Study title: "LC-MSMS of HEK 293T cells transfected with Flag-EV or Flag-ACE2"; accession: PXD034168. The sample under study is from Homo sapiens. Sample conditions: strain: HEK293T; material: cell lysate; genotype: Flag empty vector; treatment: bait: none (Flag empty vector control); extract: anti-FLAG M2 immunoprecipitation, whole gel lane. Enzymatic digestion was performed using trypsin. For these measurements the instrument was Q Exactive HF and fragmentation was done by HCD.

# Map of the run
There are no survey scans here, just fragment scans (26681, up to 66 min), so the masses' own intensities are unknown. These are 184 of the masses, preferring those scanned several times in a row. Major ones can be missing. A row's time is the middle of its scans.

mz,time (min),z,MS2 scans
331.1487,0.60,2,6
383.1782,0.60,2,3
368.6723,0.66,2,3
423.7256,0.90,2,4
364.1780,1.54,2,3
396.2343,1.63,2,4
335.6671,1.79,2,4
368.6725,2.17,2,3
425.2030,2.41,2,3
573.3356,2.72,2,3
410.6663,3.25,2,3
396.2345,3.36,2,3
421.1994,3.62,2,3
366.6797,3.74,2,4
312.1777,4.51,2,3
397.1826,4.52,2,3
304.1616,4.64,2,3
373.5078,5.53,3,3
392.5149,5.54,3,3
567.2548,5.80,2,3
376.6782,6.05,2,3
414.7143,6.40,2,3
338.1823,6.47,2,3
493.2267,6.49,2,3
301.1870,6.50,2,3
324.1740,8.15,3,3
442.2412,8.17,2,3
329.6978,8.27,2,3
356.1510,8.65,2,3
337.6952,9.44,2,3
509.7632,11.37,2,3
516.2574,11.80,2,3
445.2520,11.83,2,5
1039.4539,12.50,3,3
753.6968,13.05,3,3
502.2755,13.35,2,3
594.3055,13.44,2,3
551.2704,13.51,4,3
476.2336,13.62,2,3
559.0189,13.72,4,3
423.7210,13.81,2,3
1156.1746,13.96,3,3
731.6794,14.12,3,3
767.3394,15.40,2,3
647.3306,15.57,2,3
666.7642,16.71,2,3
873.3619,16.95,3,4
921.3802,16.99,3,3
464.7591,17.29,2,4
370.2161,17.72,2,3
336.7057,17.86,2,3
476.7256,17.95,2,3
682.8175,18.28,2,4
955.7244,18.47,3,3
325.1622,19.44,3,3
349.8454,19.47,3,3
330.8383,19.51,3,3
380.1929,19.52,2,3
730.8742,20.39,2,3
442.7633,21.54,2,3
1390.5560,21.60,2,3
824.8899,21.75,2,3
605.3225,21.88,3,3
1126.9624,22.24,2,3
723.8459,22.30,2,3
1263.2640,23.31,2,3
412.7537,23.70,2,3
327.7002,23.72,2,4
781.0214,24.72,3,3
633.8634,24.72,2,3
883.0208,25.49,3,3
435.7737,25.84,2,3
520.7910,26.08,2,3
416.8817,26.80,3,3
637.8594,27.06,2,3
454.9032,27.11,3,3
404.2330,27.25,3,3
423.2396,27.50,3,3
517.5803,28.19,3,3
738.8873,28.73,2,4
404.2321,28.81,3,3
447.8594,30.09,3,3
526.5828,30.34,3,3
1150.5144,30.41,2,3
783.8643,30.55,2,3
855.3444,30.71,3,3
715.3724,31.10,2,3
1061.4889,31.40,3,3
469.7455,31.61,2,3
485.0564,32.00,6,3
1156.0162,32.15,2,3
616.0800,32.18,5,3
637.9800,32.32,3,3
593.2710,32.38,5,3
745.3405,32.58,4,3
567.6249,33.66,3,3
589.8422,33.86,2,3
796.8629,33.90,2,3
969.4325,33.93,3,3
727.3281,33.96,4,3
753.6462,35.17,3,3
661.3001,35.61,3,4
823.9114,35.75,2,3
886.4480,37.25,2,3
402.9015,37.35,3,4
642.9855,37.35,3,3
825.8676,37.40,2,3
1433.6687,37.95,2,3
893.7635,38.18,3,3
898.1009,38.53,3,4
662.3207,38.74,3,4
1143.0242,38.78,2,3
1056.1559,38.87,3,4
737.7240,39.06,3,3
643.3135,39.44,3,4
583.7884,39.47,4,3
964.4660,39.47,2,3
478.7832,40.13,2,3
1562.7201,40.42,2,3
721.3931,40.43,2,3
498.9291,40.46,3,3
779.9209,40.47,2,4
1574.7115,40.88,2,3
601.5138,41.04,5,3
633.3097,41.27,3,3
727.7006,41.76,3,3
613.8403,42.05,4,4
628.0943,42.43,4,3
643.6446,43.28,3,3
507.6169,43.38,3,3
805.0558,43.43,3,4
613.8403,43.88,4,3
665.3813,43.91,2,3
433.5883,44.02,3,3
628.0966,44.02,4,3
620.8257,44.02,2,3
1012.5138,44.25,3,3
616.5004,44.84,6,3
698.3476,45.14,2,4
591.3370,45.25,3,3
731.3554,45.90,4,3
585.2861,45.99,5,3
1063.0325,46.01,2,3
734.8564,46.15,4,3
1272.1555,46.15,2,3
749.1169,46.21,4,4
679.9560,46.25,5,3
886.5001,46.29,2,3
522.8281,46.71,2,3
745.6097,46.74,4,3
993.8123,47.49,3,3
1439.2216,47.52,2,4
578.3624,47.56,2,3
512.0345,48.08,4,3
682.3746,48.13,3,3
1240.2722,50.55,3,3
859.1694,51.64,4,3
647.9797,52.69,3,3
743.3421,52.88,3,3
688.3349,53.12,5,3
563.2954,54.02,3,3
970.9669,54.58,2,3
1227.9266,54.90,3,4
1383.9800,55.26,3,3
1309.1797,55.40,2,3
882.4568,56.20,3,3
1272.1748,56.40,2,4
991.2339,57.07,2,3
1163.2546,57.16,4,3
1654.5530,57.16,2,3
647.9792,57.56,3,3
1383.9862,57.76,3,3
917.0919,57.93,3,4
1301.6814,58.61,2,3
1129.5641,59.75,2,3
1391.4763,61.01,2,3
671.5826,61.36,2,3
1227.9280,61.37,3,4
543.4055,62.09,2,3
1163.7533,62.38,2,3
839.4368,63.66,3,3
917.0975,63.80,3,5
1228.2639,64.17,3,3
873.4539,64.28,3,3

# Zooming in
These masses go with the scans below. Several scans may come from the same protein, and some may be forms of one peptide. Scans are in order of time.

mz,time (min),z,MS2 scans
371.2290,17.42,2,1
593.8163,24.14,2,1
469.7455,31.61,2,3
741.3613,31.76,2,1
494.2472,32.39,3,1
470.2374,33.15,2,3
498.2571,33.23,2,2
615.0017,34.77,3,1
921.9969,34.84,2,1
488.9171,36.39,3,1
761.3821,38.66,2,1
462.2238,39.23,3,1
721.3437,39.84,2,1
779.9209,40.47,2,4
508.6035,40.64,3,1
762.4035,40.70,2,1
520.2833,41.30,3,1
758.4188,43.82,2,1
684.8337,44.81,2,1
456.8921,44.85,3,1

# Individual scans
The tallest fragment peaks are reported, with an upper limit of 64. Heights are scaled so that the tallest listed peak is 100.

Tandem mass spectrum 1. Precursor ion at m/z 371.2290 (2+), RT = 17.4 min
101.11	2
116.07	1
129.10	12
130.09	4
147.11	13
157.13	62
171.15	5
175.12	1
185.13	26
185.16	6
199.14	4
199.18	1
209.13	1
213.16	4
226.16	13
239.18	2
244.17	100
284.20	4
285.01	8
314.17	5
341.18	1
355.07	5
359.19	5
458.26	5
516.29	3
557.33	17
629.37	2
Labelled peaks: 147.11 -> y1, 244.17 -> y2, 359.19 -> y3, 458.26 -> y4, 557.33 -> y5, 185.13 -> b2, 284.20 -> b3, 129.10 -> y1-H2O, 130.09 -> y1-NH3, 226.16 -> y2-H2O, 341.18 -> y3-H2O, 157.13 -> a2, 171.15 -> internal VV-CO, 185.16 -> internal LV-CO, 199.14 -> internal VV, 213.16 -> internal LV, 314.17 -> internal VVD, 101.11 -> immonium K
Top candidate: ALVVDPK [confident, 99%]
Protein: EH domain-containing protein 4 (EHD4, Q9H223) (or a close relative)

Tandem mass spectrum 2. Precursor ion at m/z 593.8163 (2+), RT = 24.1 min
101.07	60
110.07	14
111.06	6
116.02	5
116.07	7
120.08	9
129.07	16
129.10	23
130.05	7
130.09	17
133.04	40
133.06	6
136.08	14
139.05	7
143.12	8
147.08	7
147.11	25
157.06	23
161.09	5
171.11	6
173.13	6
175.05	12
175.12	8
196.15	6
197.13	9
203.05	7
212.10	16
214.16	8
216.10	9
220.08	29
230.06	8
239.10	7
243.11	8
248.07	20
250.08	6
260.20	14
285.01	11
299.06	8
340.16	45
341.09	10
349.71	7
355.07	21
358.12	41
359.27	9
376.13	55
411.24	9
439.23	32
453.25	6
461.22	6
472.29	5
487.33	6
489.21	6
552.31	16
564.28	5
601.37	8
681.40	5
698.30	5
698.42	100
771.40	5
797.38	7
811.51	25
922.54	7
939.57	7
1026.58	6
Labelled peaks: 147.11 -> y1, 260.20 -> y2, 359.27 -> y3, 487.33 -> y4, 601.37 -> y5, 698.42 -> y6, 349.71 -> y6(2+), 811.51 -> y7, 939.57 -> y8, 248.07 -> b2, 376.13 -> b3, 489.21 -> b4, 129.10 -> y1-H2O, 130.09 -> y1-NH3, 681.40 -> y6-NH3, 922.54 -> y8-NH3, 230.06 -> b2-H2O, 358.12 -> b3-H2O, 133.04 -> a1, 220.08 -> a2, 461.22 -> a4, 212.10 -> internal PN, 216.10 -> internal SQ, 243.11 -> internal NQ, 340.16 -> internal PNQ, 439.23 -> internal PNQV, 453.25 -> internal QLPN, 101.07 -> immonium Q
Top candidate: C[Carbamidomethyl]SQLPNQVLK [confident, 99%]
Protein: EH domain-containing protein 4 (EHD4, Q9H223)

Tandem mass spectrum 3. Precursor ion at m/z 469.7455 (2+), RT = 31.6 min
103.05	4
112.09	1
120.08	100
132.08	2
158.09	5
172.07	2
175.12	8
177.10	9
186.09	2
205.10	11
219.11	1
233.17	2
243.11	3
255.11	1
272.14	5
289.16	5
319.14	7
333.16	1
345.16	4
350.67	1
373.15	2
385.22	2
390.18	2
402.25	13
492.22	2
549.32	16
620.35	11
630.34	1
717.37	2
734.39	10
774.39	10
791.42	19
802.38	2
Labelled peaks: 175.12 -> y1, 289.16 -> y2, 402.25 -> y3, 549.32 -> y4, 620.35 -> y5, 734.39 -> y6, 791.42 -> y7, 205.10 -> b2, 319.14 -> b3, 390.18 -> b4, 158.09 -> y1-NH3, 272.14 -> y2-NH3, 385.22 -> y3-NH3, 717.37 -> y6-NH3, 774.39 -> y7-NH3, 373.15 -> b4-NH3, 177.10 -> a2, 172.07 -> internal GN, 186.09 -> internal NA, 219.11 -> internal AF, 243.11 -> internal GNA, 333.16 -> internal NAF, 112.09 -> immonium R-NH3, 120.08 -> immonium F
Top candidate: FGNAFLNR [confident, 99%]
Protein: EH domain-containing protein 4 (EHD4, Q9H223) (or a close relative)

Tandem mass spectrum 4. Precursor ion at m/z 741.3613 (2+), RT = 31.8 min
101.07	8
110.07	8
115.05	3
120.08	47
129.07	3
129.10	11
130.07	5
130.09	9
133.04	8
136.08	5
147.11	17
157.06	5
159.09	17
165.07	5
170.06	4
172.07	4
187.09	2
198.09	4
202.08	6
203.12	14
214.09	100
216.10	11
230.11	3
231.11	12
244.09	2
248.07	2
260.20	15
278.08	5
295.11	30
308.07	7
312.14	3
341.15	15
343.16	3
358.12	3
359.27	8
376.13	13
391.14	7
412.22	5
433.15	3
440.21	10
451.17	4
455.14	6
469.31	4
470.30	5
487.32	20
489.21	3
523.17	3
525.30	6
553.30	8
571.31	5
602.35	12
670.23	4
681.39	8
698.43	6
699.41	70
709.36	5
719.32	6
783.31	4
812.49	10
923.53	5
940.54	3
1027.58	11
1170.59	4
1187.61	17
Against scan 2, this peptide measures about 295.09 Da heavier. Shared peaks include that scan's y1, y2, y3 and y4.
Labelled peaks: 147.11 -> y1, 260.20 -> y2, 359.27 -> y3, 487.32 -> y4, 602.35 -> y5, 699.41 -> y6, 812.49 -> y7, 940.54 -> y8, 1027.58 -> y9, 1187.61 -> y10, 295.11 -> b2, 455.14 -> b3, 670.23 -> b5, 783.31 -> b6, 129.10 -> y1-H2O, 130.09 -> y1-NH3, 469.31 -> y4-H2O, 470.30 -> y4-NH3, 923.53 -> y8-NH3, 1170.59 -> y10-NH3, 231.11 -> b2-CH4SO, 391.14 -> b3-CH4SO, 719.32 -> b6-CH4SO, 709.36 -> precursor-CH4SO(2+), 198.09 -> internal SQ-H2O, 216.10 -> internal SQ, 244.09 -> internal N[Deamidated]Q, 248.07 -> internal C[Carbamidomethyl]S, 308.07 -> internal M[Oxidation]C[Carbamidomethyl], 341.15 -> internal PN[Deamidated]Q, 343.16 -> internal N[Deamidated]QV, 358.12 -> internal C[Carbamidomethyl]SQ-H2O, 376.13 -> internal C[Carbamidomethyl]SQ, 440.21 -> internal PN[Deamidated]QV, 489.21 -> internal C[Carbamidomethyl]SQL, 523.17 -> internal M[Oxidation]C[Carbamidomethyl]SQ, 553.30 -> internal PN[Deamidated]QVL, 101.07 -> immonium Q, 120.08 -> immonium F, 133.04 -> immonium C(cam)
Top candidate: FM[Oxidation]C[Carbamidomethyl]SQLPN[Deamidated]QVLK [confident, 99%]
Protein: EH domain-containing protein 4 (EHD4, Q9H223)

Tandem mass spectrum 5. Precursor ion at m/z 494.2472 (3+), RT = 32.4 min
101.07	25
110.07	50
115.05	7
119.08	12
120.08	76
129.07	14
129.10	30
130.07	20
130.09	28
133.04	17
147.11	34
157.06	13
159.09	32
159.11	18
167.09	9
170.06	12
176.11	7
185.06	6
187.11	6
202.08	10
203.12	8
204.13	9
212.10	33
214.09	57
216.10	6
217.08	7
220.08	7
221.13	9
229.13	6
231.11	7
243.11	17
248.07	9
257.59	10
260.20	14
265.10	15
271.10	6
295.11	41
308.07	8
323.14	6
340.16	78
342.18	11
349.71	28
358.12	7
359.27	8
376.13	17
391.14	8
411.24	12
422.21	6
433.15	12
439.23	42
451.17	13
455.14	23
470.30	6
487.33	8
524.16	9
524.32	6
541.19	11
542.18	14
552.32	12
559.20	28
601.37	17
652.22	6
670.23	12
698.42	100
Against scan 4, this peptide measures about 0.99 Da lighter. The peaks in common include that scan's b2, b3, b5, y1, y2, y3 and y4. Moved by the same mass: that scan's y5 to 601.37, y6 to 698.42.
Labelled peaks: 147.11 -> y1, 260.20 -> y2, 359.27 -> y3, 487.33 -> y4, 601.37 -> y5, 698.42 -> y6, 349.71 -> y6(2+), 295.11 -> b2, 455.14 -> b3, 542.18 -> b4, 670.23 -> b5, 129.10 -> y1-H2O, 130.09 -> y1-NH3, 470.30 -> y4-NH3, 231.11 -> b2-CH4SO, 391.14 -> b3-CH4SO, 524.16 -> b4-H2O, 652.22 -> b5-H2O, 340.16 -> internal PNQ, 342.18 -> internal NQV, 358.12 -> internal C[Carbamidomethyl]SQ-H2O, 376.13 -> internal C[Carbamidomethyl]SQ, 439.23 -> internal PNQV, 552.32 -> internal PNQVL, 101.07 -> immonium Q, 120.08 -> immonium F, 133.04 -> immonium C(cam)
Top candidate: FM[Oxidation]C[Carbamidomethyl]SQLPNQVLK [confident, 99%]
Protein: EH domain-containing protein 4 (EHD4, Q9H223)

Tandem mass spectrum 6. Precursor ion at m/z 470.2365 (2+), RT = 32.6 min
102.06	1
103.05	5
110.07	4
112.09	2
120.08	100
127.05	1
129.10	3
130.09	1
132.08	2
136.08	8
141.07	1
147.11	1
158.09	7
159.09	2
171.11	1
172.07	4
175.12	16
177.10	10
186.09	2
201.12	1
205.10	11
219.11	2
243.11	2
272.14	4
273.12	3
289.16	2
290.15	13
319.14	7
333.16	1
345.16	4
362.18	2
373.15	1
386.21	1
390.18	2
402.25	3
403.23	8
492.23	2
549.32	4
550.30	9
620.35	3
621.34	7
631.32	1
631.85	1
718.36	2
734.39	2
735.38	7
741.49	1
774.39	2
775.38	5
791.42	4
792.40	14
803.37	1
Against scan 3, the neutral mass is about 0.98 Da heavier. Shared peaks include scan 3's b2, b3, b4 and y1. Shifted by that mass: that scan's y2 to 290.15, y3 to 403.23, y4 to 550.30, y5 to 621.34, y6 to 735.38.
Labelled peaks: 175.12 -> y1, 290.15 -> y2, 403.23 -> y3, 550.30 -> y4, 621.34 -> y5, 735.38 -> y6, 792.40 -> y7, 205.10 -> b2, 319.14 -> b3, 390.18 -> b4, 158.09 -> y1-NH3, 272.14 -> y2-H2O, 273.12 -> y2-NH3, 386.21 -> y3-NH3, 718.36 -> y6-NH3, 775.38 -> y7-NH3, 373.15 -> b4-NH3, 177.10 -> a2, 362.18 -> a4, 172.07 -> internal GN, 186.09 -> internal NA, 219.11 -> internal AF, 243.11 -> internal GNA, 333.16 -> internal NAF, 112.09 -> immonium R-NH3, 120.08 -> immonium F
Top candidate: FGNAFLN[Deamidated]R [confident, 98%]
Protein: EH domain-containing protein 4 (EHD4, Q9H223) (or a close relative)

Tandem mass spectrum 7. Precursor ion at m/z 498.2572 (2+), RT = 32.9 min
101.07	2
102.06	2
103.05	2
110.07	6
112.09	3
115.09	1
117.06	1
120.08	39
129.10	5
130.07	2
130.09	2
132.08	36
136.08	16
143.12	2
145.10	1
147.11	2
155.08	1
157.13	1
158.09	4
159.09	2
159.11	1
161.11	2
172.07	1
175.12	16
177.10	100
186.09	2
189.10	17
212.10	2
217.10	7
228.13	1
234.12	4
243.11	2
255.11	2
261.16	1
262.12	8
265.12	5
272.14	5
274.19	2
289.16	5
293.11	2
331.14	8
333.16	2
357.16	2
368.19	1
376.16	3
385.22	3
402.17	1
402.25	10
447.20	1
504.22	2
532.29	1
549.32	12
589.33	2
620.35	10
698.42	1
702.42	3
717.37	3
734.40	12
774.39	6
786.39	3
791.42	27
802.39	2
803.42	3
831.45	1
Relative to scan 3, this peptide measures about 57.02 Da heavier. The peaks in common include that scan's y1, y2, y3, y4, y5, y6 and y7. Shifted by that mass: scan 3's b2 to 262.12, b3 to 376.16, b4 to 447.20.
Labelled peaks: 175.12 -> y1, 289.16 -> y2, 402.25 -> y3, 549.32 -> y4, 620.35 -> y5, 734.40 -> y6, 791.42 -> y7, 262.12 -> b2, 376.16 -> b3, 447.20 -> b4, 158.09 -> y1-NH3, 272.14 -> y2-NH3, 385.22 -> y3-NH3, 532.29 -> y4-NH3, 717.37 -> y6-NH3, 774.39 -> y7-NH3, 177.10 -> a1, 234.12 -> a2, 172.07 -> internal GN, 186.09 -> internal NA, 228.13 -> internal LN, 243.11 -> internal GNA, 261.16 -> internal FL, 333.16 -> internal NAF, 112.09 -> immonium R-NH3, 120.08 -> immonium F
Top candidate: [Carbamidomethyl]-FGNAFLNR [probable, 85%]
Protein: EH domain-containing protein 4 (EHD4, Q9H223) (or a close relative)

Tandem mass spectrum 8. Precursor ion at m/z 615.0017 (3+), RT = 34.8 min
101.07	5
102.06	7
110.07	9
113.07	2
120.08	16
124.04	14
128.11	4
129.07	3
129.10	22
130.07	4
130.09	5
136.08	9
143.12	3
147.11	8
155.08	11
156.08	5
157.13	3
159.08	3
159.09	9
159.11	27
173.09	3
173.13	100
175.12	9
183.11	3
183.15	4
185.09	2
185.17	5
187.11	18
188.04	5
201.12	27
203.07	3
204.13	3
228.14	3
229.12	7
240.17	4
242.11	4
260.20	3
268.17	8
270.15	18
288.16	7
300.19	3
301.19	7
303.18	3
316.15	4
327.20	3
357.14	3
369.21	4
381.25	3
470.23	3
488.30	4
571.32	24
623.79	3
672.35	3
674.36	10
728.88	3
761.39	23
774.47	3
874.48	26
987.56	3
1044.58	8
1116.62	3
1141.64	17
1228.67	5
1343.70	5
Labelled peaks: 175.12 -> y1, 303.18 -> y2, 488.30 -> y3, 674.36 -> y5, 761.39 -> y6, 874.48 -> y7, 987.56 -> y8, 1044.58 -> y9, 1141.64 -> y10, 571.32 -> y10(2+), 1228.67 -> y11, 1343.70 -> y12, 672.35 -> y12(2+), 201.12 -> b2, 288.16 -> b3, 183.11 -> b2-H2O, 270.15 -> b3-H2O, 369.21 -> b4-H2O, 173.13 -> a2, 155.08 -> internal PG, 159.11 -> internal SV-CO, 185.09 -> internal SP, 187.11 -> internal SV, 203.07 -> internal DS, 229.12 -> internal ID, 242.11 -> internal SPG, 268.17 -> internal PGI, 300.19 -> internal ISV, 316.15 -> internal IDS, 357.14 -> internal DSPG, 381.25 -> internal PGIL, 101.07 -> immonium Q, 102.06 -> immonium E
Top candidate: SISVIDSPGILSGEK[Carbamidomethyl]QR [probable, 85%]
Protein: EH domain-containing protein 4 (EHD4, Q9H223)

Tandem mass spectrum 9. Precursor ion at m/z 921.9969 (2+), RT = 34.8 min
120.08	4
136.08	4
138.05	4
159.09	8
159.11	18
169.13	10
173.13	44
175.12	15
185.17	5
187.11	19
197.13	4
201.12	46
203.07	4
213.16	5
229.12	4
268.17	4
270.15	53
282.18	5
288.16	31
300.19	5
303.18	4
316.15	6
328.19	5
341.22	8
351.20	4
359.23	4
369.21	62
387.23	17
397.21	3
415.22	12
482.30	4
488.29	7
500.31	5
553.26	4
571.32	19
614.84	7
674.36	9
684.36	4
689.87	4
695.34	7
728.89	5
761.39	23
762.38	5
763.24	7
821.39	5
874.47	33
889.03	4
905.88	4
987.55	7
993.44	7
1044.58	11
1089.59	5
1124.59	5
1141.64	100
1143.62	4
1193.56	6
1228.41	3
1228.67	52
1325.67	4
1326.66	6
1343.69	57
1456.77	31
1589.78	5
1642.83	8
Same neutral mass as scan 8, in a different charge state and at about the same time. The peaks in common include that scan's y6, y7, y8, y9, y10, y10(2+), y11 and y12.
Labelled peaks: 175.12 -> y1, 303.18 -> y2, 488.29 -> y3, 674.36 -> y5, 761.39 -> y6, 874.47 -> y7, 987.55 -> y8, 1044.58 -> y9, 1141.64 -> y10, 571.32 -> y10(2+), 1228.67 -> y11, 614.84 -> y11(2+), 1343.69 -> y12, 1456.77 -> y13, 728.89 -> y13(2+), 201.12 -> b2, 288.16 -> b3, 387.23 -> b4, 500.31 -> b5, 1326.66 -> y12-NH3, 270.15 -> b3-H2O, 369.21 -> b4-H2O, 482.30 -> b5-H2O, 684.36 -> b7-H2O, 173.13 -> a2, 359.23 -> a4, 159.11 -> internal SV-CO, 185.17 -> internal VI-CO, 187.11 -> internal SV, 203.07 -> internal DS, 213.16 -> internal VI, 229.12 -> internal ID, 268.17 -> internal PGI, 282.18 -> internal ISV-H2O, 300.19 -> internal ISV, 316.15 -> internal IDS, 328.19 -> internal VID, 415.22 -> internal SVID
Top candidate: SISVIDSPGILSGEK[Carbamidomethyl]QR [probable, 90%]
Protein: EH domain-containing protein 4 (EHD4, Q9H223)

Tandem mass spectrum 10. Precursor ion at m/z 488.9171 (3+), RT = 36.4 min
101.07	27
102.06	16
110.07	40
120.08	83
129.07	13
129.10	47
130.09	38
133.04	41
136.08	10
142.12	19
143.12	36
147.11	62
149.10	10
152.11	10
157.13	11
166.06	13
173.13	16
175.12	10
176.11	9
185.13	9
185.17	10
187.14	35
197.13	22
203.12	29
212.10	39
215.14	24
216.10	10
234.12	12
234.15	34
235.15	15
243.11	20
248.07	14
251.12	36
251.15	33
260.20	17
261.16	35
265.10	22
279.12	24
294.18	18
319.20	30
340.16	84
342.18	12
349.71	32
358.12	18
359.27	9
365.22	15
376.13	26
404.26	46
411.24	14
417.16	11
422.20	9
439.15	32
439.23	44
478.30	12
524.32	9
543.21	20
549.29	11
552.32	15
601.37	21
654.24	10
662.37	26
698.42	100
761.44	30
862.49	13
Compared with scan 5, the neutral mass is about 15.99 Da lighter. Shared peaks include scan 5's y1, y2, y3, y5, y6 and y6(2+). Moved by the same mass: scan 5's b2 to 279.12, b3 to 439.15, b5 to 654.24.
Labelled peaks: 147.11 -> y1, 260.20 -> y2, 359.27 -> y3, 601.37 -> y5, 698.42 -> y6, 349.71 -> y6(2+), 279.12 -> b2, 439.15 -> b3, 654.24 -> b5, 129.10 -> y1-H2O, 130.09 -> y1-NH3, 251.12 -> a2, 340.16 -> internal PNQ, 342.18 -> internal NQV, 358.12 -> internal C[Carbamidomethyl]SQ-H2O, 376.13 -> internal C[Carbamidomethyl]SQ, 439.23 -> internal PNQV, 552.32 -> internal PNQVL, 101.07 -> immonium Q, 120.08 -> immonium F, 133.04 -> immonium C(cam)
Top candidate: FMC[Carbamidomethyl]SQLPNQVLK [confident, 99%]
Protein: EH domain-containing protein 4 (EHD4, Q9H223)

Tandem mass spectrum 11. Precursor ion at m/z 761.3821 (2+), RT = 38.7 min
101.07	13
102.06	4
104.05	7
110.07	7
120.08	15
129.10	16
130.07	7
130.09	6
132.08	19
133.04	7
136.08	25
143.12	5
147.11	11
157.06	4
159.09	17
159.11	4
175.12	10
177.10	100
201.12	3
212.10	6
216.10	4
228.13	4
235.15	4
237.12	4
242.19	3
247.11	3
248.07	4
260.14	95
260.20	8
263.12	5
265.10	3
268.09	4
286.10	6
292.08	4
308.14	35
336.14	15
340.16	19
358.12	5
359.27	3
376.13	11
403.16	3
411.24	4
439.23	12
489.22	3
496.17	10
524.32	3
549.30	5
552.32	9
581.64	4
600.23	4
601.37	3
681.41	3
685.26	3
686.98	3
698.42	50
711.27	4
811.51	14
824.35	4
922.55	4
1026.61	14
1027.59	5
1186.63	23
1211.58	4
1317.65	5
Compared with scan 10, the neutral mass is about 57.02 Da heavier. Recurring here: scan 10's y1, y2, y3, y5 and y6. Moved by the same mass: scan 10's b2 to 336.14, b3 to 496.17.
Labelled peaks: 147.11 -> y1, 260.20 -> y2, 359.27 -> y3, 601.37 -> y5, 698.42 -> y6, 811.51 -> y7, 1026.61 -> y9, 1186.63 -> y10, 336.14 -> b2, 496.17 -> b3, 824.35 -> b6, 129.10 -> y1-H2O, 130.09 -> y1-NH3, 242.19 -> y2-H2O, 922.55 -> y8-NH3, 177.10 -> a1, 308.14 -> a2, 212.10 -> internal PN, 216.10 -> internal SQ, 228.13 -> internal QV, 248.07 -> internal C[Carbamidomethyl]S, 292.08 -> internal MC[Carbamidomethyl], 340.16 -> internal PNQ, 358.12 -> internal C[Carbamidomethyl]SQ-H2O, 376.13 -> internal C[Carbamidomethyl]SQ, 439.23 -> internal PNQV, 489.22 -> internal C[Carbamidomethyl]SQL, 552.32 -> internal PNQVL, 101.07 -> immonium Q, 104.05 -> immonium M, 120.08 -> immonium F, 133.04 -> immonium C(cam)
Top candidate: [Carbamidomethyl]-FMC[Carbamidomethyl]SQLPNQVLK [likely, 70%]
Protein: EH domain-containing protein 4 (EHD4, Q9H223), if the peptide is right

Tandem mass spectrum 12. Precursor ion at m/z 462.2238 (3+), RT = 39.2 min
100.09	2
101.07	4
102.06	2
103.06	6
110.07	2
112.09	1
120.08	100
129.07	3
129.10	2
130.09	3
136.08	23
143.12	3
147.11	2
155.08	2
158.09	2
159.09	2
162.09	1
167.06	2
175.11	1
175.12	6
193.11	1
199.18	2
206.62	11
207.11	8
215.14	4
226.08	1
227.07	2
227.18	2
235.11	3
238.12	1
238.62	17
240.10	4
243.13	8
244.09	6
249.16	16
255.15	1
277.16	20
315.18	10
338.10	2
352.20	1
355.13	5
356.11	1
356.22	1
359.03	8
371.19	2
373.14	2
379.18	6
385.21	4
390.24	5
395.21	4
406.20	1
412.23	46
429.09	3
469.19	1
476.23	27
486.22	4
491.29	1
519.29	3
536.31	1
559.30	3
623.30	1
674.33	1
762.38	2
Labelled peaks: 175.12 -> y1, 379.18 -> y3, 476.23 -> y4, 238.62 -> y4(2+), 623.30 -> y5, 277.16 -> b2, 390.24 -> b3, 519.29 -> b4, 762.38 -> b6, 158.09 -> y1-NH3, 315.18 -> y3-CH4SO, 412.23 -> y4-CH4SO, 206.62 -> y4-CH4SO(2+), 559.30 -> y5-CH4SO, 674.33 -> y6-CH4SO, 249.16 -> a2, 491.29 -> a4, 155.08 -> internal PG, 199.18 -> internal LL-CO, 215.14 -> internal LE-CO, 227.18 -> internal LL, 243.13 -> internal LE, 244.09 -> internal QD, 355.13 -> internal EQD-H2O, 356.22 -> internal LLE, 371.19 -> internal LEQ, 373.14 -> internal EQD, 486.22 -> internal LEQD, 101.07 -> immonium Q, 102.06 -> immonium E, 112.09 -> immonium R-NH3, 120.08 -> immonium F, 136.08 -> immonium Y
Top candidate: YLLEQDFPGM[Oxidation]R [confident, 99%]
Protein: EH domain-containing protein 4 (EHD4, Q9H223) (or a close relative)

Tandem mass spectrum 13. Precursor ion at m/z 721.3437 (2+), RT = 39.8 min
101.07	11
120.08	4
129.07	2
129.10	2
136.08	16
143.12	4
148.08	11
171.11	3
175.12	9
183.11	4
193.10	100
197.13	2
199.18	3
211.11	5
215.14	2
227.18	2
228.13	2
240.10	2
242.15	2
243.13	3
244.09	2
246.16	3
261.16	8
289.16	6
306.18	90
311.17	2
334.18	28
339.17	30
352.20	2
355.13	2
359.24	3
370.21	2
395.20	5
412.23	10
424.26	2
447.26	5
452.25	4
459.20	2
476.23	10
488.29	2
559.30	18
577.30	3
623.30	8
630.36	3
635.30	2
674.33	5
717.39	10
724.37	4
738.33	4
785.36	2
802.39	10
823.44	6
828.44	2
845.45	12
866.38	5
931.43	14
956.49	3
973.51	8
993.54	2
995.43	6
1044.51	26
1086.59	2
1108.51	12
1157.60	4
Compared with scan 12, this peptide measures about 57.02 Da heavier. The peaks in common include scan 12's y1, y4 and y5. Shifted by that mass: that scan's b2 to 334.18, b3 to 447.26.
Labelled peaks: 175.12 -> y1, 476.23 -> y4, 623.30 -> y5, 738.33 -> y6, 866.38 -> y7, 995.43 -> y8, 1108.51 -> y9, 334.18 -> b2, 447.26 -> b3, 412.23 -> y4-CH4SO, 459.20 -> y4-NH3, 559.30 -> y5-CH4SO, 674.33 -> y6-CH4SO, 802.39 -> y7-CH4SO, 931.43 -> y8-CH4SO, 1044.51 -> y9-CH4SO, 1157.60 -> y10-CH4SO, 193.10 -> a1, 306.18 -> a2, 199.18 -> internal LL-CO, 215.14 -> internal LE-CO, 227.18 -> internal LL, 243.13 -> internal LE, 244.09 -> internal QD, 101.07 -> immonium Q, 120.08 -> immonium F, 136.08 -> immonium Y
Top candidate: [Carbamidomethyl]-YLLEQDFPGM[Oxidation]R [likely, 65%]; else [Carbamidomethyl]-YLLEQDFP[Oxidation]GMR [unlikely, 5%]
Too few site-determining ions to place the modification firmly.
Protein: EH domain-containing protein 4 (EHD4, Q9H223) (or a close relative), if the peptide is right

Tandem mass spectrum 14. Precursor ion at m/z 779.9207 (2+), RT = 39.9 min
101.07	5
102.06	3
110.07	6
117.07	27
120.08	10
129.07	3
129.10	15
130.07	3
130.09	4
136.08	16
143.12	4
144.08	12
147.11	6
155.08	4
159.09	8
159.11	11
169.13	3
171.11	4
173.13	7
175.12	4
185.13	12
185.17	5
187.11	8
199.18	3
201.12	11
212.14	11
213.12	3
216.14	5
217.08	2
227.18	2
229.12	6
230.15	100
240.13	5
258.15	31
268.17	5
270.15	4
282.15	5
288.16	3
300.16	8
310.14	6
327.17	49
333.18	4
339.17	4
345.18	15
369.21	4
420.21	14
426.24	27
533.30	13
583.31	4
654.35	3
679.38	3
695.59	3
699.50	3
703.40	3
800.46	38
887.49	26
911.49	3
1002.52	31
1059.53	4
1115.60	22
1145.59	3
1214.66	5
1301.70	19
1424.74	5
Labelled peaks: 147.11 -> y1, 333.18 -> y3, 420.21 -> y4, 533.30 -> y5, 703.40 -> y7, 800.46 -> y8, 887.49 -> y9, 1002.52 -> y10, 1115.60 -> y11, 1214.66 -> y12, 1301.70 -> y13, 258.15 -> b2, 345.18 -> b3, 129.10 -> y1-H2O, 130.09 -> y1-NH3, 240.13 -> b2-H2O, 327.17 -> b3-H2O, 426.24 -> b4-H2O, 654.35 -> b6-H2O, 117.07 -> a1, 230.15 -> a2, 143.12 -> internal GI-CO, 155.08 -> internal PG, 159.11 -> internal SV-CO, 171.11 -> internal GI, 173.13 -> internal IS-CO, 187.11 -> internal SV, 199.18 -> internal IL-CO, 201.12 -> internal IS, 227.18 -> internal IL, 229.12 -> internal ID, 268.17 -> internal PGI, 102.06 -> immonium E
Top candidate: [Carbamidomethyl]-SISVIDSPGILSGEK [likely, 70%]
Protein: EH domain-containing protein 4 (EHD4, Q9H223), if the peptide is right

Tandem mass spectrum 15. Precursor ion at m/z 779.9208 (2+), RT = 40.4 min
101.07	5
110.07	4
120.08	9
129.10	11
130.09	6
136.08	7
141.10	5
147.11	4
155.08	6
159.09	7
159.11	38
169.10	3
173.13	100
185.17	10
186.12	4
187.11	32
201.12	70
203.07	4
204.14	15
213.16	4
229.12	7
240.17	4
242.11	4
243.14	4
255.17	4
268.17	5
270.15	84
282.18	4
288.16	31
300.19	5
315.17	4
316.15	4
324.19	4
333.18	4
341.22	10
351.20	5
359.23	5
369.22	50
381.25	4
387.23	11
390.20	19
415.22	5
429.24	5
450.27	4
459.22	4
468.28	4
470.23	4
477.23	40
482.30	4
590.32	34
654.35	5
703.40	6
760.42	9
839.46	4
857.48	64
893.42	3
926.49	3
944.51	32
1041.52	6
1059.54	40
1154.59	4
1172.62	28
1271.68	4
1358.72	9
Labelled peaks: 204.14 -> y1, 333.18 -> y2, 390.20 -> y3, 477.23 -> y4, 590.32 -> y5, 703.40 -> y6, 760.42 -> y7, 857.48 -> y8, 429.24 -> y8(2+), 944.51 -> y9, 1059.54 -> y10, 1172.62 -> y11, 1271.68 -> y12, 1358.72 -> y13, 201.12 -> b2, 288.16 -> b3, 387.23 -> b4, 186.12 -> y1-H2O, 187.11 -> y1-NH3, 315.17 -> y2-H2O, 316.15 -> y2-NH3, 459.22 -> y4-H2O, 926.49 -> y9-H2O, 1041.52 -> y10-H2O, 270.15 -> b3-H2O, 369.22 -> b4-H2O, 482.30 -> b5-H2O, 173.13 -> a2, 359.23 -> a4, 155.08 -> internal PG, 185.17 -> internal VI-CO, 203.07 -> internal DS, 213.16 -> internal VI, 229.12 -> internal ID, 242.11 -> internal SPG, 268.17 -> internal PGI, 282.18 -> internal ISV-H2O, 300.19 -> internal ISV, 381.25 -> internal PGIL, 415.22 -> internal SVID, 468.28 -> internal PGILS
Top candidate: SISVIDSPGILSGEK[Carbamidomethyl] [possible, 40%]; else SISVIDSPGILSGE[Carbamidomethyl]K [unlikely, 35%]
Too few site-determining ions to place the modification firmly.
Protein: EH domain-containing protein 4 (EHD4, Q9H223), if the peptide is right

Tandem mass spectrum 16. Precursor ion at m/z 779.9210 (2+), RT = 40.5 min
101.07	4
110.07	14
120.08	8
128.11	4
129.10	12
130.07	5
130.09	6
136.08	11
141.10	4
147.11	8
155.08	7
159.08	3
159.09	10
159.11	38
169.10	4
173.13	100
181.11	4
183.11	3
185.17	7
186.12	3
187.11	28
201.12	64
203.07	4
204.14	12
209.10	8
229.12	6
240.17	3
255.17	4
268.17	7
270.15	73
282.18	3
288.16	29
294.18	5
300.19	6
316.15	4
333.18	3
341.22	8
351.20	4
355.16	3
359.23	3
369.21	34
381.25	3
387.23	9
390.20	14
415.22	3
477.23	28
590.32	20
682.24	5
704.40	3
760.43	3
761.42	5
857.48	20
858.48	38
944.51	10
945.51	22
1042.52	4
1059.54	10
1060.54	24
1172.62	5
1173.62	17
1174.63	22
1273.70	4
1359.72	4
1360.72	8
Compared with scan 9, this peptide measures about 284.15 Da lighter. Recurring here: scan 9's b2, b3 and b4. Shifted by that mass: scan 9's y5 to 390.20 (y3 here), y6 to 477.23 (y4 here), y7 to 590.32 (y5 here), y9 to 760.43 (y7 here), y10 to 857.48 (y8 here).
Labelled peaks: 147.11 -> y1, 333.18 -> y2, 390.20 -> y3, 477.23 -> y4, 590.32 -> y5, 760.43 -> y7, 857.48 -> y8, 944.51 -> y9, 1059.54 -> y10, 1172.62 -> y11, 201.12 -> b2, 288.16 -> b3, 387.23 -> b4, 129.10 -> y1-H2O, 130.09 -> y1-NH3, 316.15 -> y2-NH3, 183.11 -> b2-H2O, 270.15 -> b3-H2O, 369.21 -> b4-H2O, 173.13 -> a2, 359.23 -> a4, 155.08 -> internal PG, 159.11 -> internal SV-CO, 169.10 -> internal SV-H2O, 187.11 -> internal SV, 203.07 -> internal DS, 229.12 -> internal ID, 268.17 -> internal PGI, 282.18 -> internal ISV-H2O, 300.19 -> internal ISV, 381.25 -> internal PGIL, 415.22 -> internal SVID
Top candidate: SISVIDSPGILSGE[Carbamidomethyl]K [possible, 60%]; else SISVIDSPGILSGEK[Carbamidomethyl] [unlikely, 15%]
Too few site-determining ions to place the modification firmly.
Protein: EH domain-containing protein 4 (EHD4, Q9H223), if the peptide is right

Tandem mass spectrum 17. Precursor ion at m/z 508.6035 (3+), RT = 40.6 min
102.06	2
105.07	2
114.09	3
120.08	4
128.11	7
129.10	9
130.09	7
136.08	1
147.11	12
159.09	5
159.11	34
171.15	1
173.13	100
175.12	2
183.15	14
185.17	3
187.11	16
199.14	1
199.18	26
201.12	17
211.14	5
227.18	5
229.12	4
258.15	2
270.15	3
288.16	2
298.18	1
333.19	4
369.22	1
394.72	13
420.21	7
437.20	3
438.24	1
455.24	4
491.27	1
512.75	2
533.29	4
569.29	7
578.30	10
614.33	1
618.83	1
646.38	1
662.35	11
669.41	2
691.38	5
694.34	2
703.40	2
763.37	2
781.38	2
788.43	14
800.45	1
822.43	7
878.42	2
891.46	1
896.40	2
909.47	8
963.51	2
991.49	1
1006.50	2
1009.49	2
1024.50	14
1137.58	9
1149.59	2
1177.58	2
Labelled peaks: no ion series assigned
Top candidate: not identified

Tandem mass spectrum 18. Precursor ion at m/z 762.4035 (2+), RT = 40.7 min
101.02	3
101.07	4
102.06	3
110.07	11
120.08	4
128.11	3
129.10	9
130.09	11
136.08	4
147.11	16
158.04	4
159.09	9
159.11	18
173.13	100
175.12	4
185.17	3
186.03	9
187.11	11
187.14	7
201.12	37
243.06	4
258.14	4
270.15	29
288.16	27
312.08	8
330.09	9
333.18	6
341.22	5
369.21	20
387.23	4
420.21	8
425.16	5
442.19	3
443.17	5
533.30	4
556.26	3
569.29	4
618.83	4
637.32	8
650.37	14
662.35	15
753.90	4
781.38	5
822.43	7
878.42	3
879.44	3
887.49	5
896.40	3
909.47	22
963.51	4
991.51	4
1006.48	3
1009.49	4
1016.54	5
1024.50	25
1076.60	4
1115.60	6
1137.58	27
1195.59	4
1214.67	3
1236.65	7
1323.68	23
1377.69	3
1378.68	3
Against scan 9, this peptide measures about 319.19 Da lighter. The peaks in common include scan 9's b2, b3 and b4. Shifted by that mass, divided by the ion's charge: that scan's y12 to 1024.50 (y10 here), y13 to 1137.58 (y11 here), y13(2+) to 569.29 (y11(2+) here).
Labelled peaks: 147.11 -> y1, 333.18 -> y3, 420.21 -> y4, 533.30 -> y5, 887.49 -> y9, 1024.50 -> y10, 1137.58 -> y11, 569.29 -> y11(2+), 1236.65 -> y12, 618.83 -> y12(2+), 1323.68 -> y13, 662.35 -> y13(2+), 201.12 -> b2, 288.16 -> b3, 387.23 -> b4, 637.32 -> b6, 991.51 -> b10, 1377.69 -> b14, 129.10 -> y1-H2O, 130.09 -> y1-NH3, 258.14 -> y2-H2O, 1006.48 -> y10-H2O, 270.15 -> b3-H2O, 369.21 -> b4-H2O, 173.13 -> a2, 963.51 -> a10, 753.90 -> precursor-NH3(2+), 159.11 -> internal SV-CO, 187.11 -> internal SV, 102.06 -> immonium E
Top candidate: SISVIDSPGILSGEK + a sodium ion in place of a proton (+21.982 Da) (site open) [probable, 90%]
Protein: EH domain-containing protein 4 (EHD4, Q9H223)

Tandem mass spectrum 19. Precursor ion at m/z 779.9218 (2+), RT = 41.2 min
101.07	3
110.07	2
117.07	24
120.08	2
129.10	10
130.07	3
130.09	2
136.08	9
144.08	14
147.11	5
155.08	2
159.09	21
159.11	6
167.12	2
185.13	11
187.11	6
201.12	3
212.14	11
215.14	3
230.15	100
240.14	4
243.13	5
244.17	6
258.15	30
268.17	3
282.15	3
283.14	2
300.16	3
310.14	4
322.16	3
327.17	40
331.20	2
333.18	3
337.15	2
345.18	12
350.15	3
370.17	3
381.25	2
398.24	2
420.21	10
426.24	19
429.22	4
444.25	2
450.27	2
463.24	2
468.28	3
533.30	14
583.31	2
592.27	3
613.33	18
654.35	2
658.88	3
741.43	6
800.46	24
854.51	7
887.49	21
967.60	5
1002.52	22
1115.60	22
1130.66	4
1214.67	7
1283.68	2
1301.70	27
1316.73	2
Against scan 18, this peptide measures about 35.04 Da heavier. The peaks in common include scan 18's y1, y3, y4, y5 and y9.
Labelled peaks: 147.11 -> y1, 333.18 -> y3, 420.21 -> y4, 533.30 -> y5, 800.46 -> y8, 887.49 -> y9, 1002.52 -> y10, 1115.60 -> y11, 1214.67 -> y12, 1301.70 -> y13, 258.15 -> b2, 345.18 -> b3, 444.25 -> b4, 129.10 -> y1-H2O, 130.09 -> y1-NH3, 240.14 -> b2-H2O, 327.17 -> b3-H2O, 426.24 -> b4-H2O, 654.35 -> b6-H2O, 117.07 -> a1, 230.15 -> a2, 155.08 -> internal PG, 159.11 -> internal SV-CO, 187.11 -> internal SV, 201.12 -> internal IS, 268.17 -> internal PGI, 381.25 -> internal PGIL, 468.28 -> internal PGILS
Top candidate: [Carbamidomethyl]-SISVIDSPGILSGEK [likely, 70%]
Protein: EH domain-containing protein 4 (EHD4, Q9H223), if the peptide is right

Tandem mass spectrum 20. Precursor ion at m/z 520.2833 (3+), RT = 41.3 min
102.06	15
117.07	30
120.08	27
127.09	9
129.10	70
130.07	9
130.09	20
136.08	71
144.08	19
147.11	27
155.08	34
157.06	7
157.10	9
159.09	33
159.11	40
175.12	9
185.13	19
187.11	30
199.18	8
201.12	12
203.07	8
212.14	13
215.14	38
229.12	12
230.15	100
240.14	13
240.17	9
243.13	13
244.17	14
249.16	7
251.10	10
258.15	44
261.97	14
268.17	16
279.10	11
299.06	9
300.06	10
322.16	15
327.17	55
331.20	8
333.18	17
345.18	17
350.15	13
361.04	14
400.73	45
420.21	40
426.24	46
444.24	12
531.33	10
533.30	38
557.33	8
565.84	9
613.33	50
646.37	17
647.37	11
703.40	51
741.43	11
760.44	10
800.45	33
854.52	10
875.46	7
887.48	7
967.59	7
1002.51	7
Compared with scan 18, the neutral mass is about 35.04 Da heavier. The peaks in common include scan 18's y1, y3, y4, y5 and y9.
Labelled peaks: 147.11 -> y1, 333.18 -> y3, 420.21 -> y4, 533.30 -> y5, 646.37 -> y6, 703.40 -> y7, 800.45 -> y8, 400.73 -> y8(2+), 887.48 -> y9, 1002.51 -> y10, 258.15 -> b2, 345.18 -> b3, 444.24 -> b4, 557.33 -> b5, 129.10 -> y1-H2O, 130.09 -> y1-NH3, 240.14 -> b2-H2O, 327.17 -> b3-H2O, 426.24 -> b4-H2O, 117.07 -> a1, 230.15 -> a2, 127.09 -> internal PG-CO, 155.08 -> internal PG, 159.11 -> internal SV-CO, 187.11 -> internal SV, 201.12 -> internal IS, 203.07 -> internal DS, 229.12 -> internal ID, 268.17 -> internal PGI, 102.06 -> immonium E
Top candidate: [Carbamidomethyl]-SISVIDSPGILSGEK [likely, 75%]
Protein: EH domain-containing protein 4 (EHD4, Q9H223), if the peptide is right

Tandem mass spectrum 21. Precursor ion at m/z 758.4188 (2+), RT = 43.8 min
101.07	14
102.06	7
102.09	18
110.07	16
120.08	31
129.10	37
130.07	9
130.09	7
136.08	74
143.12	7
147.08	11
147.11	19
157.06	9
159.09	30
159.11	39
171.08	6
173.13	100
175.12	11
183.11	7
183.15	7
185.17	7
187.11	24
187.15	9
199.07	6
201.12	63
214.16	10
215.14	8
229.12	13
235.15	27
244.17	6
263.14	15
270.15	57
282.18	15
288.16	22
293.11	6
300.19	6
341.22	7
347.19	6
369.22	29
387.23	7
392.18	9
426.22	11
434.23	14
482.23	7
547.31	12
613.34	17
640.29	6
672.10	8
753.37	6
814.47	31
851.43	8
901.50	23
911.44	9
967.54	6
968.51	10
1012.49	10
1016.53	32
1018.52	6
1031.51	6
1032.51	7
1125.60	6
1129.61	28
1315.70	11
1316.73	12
Compared with scan 18, the neutral mass is about 7.97 Da lighter. Shared peaks include scan 18's b2, b3, b4 and y1. Moved by the same mass: that scan's y10 to 1016.53, y11 to 1129.61, y13 to 1315.70.
Labelled peaks: 147.11 -> y1, 347.19 -> y3, 434.23 -> y4, 547.31 -> y5, 814.47 -> y8, 901.50 -> y9, 1016.53 -> y10, 1129.61 -> y11, 1315.70 -> y13, 201.12 -> b2, 288.16 -> b3, 387.23 -> b4, 129.10 -> y1-H2O, 130.09 -> y1-NH3, 183.11 -> b2-H2O, 270.15 -> b3-H2O, 369.22 -> b4-H2O, 173.13 -> a2, 159.11 -> internal SV-CO, 187.11 -> internal SV, 229.12 -> internal ID, 282.18 -> internal ISV-H2O, 300.19 -> internal ISV
Top candidate: SISVIDSPGILSGE[Methyl]K [probable, 90%]
Protein: EH domain-containing protein 4 (EHD4, Q9H223)

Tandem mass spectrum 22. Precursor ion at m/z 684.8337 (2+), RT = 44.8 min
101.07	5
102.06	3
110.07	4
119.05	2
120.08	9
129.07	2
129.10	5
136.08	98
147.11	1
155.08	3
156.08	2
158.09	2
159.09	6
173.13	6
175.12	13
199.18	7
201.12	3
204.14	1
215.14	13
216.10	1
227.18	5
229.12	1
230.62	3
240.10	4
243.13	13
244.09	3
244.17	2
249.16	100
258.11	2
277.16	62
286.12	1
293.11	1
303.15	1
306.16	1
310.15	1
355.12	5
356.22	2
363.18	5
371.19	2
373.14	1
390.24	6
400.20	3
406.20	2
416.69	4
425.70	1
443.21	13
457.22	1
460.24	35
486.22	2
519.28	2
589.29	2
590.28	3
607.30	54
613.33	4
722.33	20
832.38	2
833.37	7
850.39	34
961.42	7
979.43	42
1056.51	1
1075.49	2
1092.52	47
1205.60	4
Against scan 12, this peptide measures about 16.00 Da lighter. The peaks in common include scan 12's b2, b3, b4 and y1. Shifted by that mass: that scan's y3 to 363.18, y4 to 460.24, y5 to 607.30.
Labelled peaks: 175.12 -> y1, 306.16 -> y2, 363.18 -> y3, 460.24 -> y4, 607.30 -> y5, 722.33 -> y6, 850.39 -> y7, 425.70 -> y7(2+), 979.43 -> y8, 1092.52 -> y9, 1205.60 -> y10, 277.16 -> b2, 390.24 -> b3, 519.28 -> b4, 158.09 -> y1-NH3, 443.21 -> y4-NH3, 590.28 -> y5-NH3, 832.38 -> y7-H2O, 833.37 -> y7-NH3, 416.69 -> y7-H2O(2+), 961.42 -> y8-H2O, 1075.49 -> y9-NH3, 249.16 -> a2, 155.08 -> internal PG, 199.18 -> internal LL-CO, 215.14 -> internal LE-CO, 216.10 -> internal QD-CO, 227.18 -> internal LL, 240.10 -> internal EQ-H2O, 243.13 -> internal LE, 244.09 -> internal QD, 258.11 -> internal EQ, 286.12 -> internal PGM, 355.12 -> internal EQD-H2O, 356.22 -> internal LLE, 371.19 -> internal LEQ, 373.14 -> internal EQD, 486.22 -> internal LEQD, 101.07 -> immonium Q, 102.06 -> immonium E, 120.08 -> immonium F, 136.08 -> immonium Y
Top candidate: YLLEQDFPGMR [confident, 99%]
Protein: EH domain-containing protein 4 (EHD4, Q9H223) (or a close relative)

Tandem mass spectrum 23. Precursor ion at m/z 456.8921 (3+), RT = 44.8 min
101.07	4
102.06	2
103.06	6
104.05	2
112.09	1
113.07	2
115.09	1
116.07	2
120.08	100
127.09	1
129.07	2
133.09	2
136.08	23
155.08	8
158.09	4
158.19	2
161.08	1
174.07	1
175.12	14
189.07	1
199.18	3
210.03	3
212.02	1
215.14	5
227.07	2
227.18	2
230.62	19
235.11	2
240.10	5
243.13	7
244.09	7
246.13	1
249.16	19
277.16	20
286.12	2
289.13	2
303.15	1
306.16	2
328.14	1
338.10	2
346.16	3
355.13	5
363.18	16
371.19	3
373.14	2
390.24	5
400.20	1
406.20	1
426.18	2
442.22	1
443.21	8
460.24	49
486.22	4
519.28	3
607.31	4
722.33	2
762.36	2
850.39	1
The same neutral mass as scan 22, in a different charge state and at about the same time. Shared peaks include scan 22's b4, y1, y2, y3, y4, y5, y6 and y7.
Labelled peaks: 175.12 -> y1, 306.16 -> y2, 363.18 -> y3, 460.24 -> y4, 230.62 -> y4(2+), 607.31 -> y5, 722.33 -> y6, 850.39 -> y7, 277.16 -> b2, 390.24 -> b3, 519.28 -> b4, 762.36 -> b6, 158.09 -> y1-NH3, 289.13 -> y2-NH3, 346.16 -> y3-NH3, 442.22 -> y4-H2O, 443.21 -> y4-NH3, 249.16 -> a2, 127.09 -> internal PG-CO, 155.08 -> internal PG, 161.08 -> internal GM-CO, 189.07 -> internal GM, 199.18 -> internal LL-CO, 215.14 -> internal LE-CO, 227.18 -> internal LL, 243.13 -> internal LE, 244.09 -> internal QD, 286.12 -> internal PGM, 355.13 -> internal EQD-H2O, 371.19 -> internal LEQ, 373.14 -> internal EQD, 486.22 -> internal LEQD, 101.07 -> immonium Q, 102.06 -> immonium E, 104.05 -> immonium M, 112.09 -> immonium R-NH3, 120.08 -> immonium F, 136.08 -> immonium Y
Top candidate: YLLEQDFPGMR [confident, 99%]
Protein: EH domain-containing protein 4 (EHD4, Q9H223) (or a close relative)

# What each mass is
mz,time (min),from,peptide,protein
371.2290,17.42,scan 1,ALVVDPK,EHD4 (or a close relative)
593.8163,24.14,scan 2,C[Carbamidomethyl]SQLPNQVLK,EHD4
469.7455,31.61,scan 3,FGNAFLNR,EHD4 (or a close relative)
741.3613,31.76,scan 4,FM[Oxidation]C[Carbamidomethyl]SQLPN[Deamidated]QVLK,EHD4
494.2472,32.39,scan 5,FM[Oxidation]C[Carbamidomethyl]SQLPNQVLK,EHD4
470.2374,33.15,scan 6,FGNAFLN[Deamidated]R,EHD4 (or a close relative)
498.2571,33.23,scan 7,[Carbamidomethyl]-FGNAFLNR,EHD4 (or a close relative)
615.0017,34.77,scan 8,SISVIDSPGILSGEK[Carbamidomethyl]QR,EHD4
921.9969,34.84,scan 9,SISVIDSPGILSGEK[Carbamidomethyl]QR,EHD4
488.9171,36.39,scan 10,FMC[Carbamidomethyl]SQLPNQVLK,EHD4
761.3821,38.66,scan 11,[Carbamidomethyl]-FMC[Carbamidomethyl]SQLPNQVLK (uncertain),"EHD4, if the peptide is right"
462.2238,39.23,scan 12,YLLEQDFPGM[Oxidation]R,EHD4 (or a close relative)
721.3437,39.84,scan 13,[Carbamidomethyl]-YLLEQDFPGM[Oxidation]R (uncertain),"EHD4 (or a close relative), if the peptide is right"
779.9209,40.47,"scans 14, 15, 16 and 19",[Carbamidomethyl]-SISVIDSPGILSGEK (uncertain),"EHD4, if the peptide is right"
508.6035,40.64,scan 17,no label,-
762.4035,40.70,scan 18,SISVIDSPGILSGEK with a sodium ion in place of a proton (+21.982 Da); the site is not settled,EHD4
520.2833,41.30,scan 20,[Carbamidomethyl]-SISVIDSPGILSGEK (uncertain),"EHD4, if the peptide is right"
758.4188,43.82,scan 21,SISVIDSPGILSGE[Methyl]K,EHD4
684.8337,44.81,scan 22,YLLEQDFPGMR,EHD4 (or a close relative)
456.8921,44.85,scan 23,YLLEQDFPGMR,EHD4 (or a close relative)

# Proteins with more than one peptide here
- Scans 1, 2, 3, 4, 5, 6, 7, 8, 9, 10, 12, 18, 21, 22 and 23: 7 peptides of EH domain-containing protein 4 (EHD4, Q9H223). These scans cover residues 80-90, 116-122 and 131-167 of its 541 residues. 3 of the peptides could also come from a close relative. Scans 11, 13, 14, 15, 16, 19 and 20 may belong here too.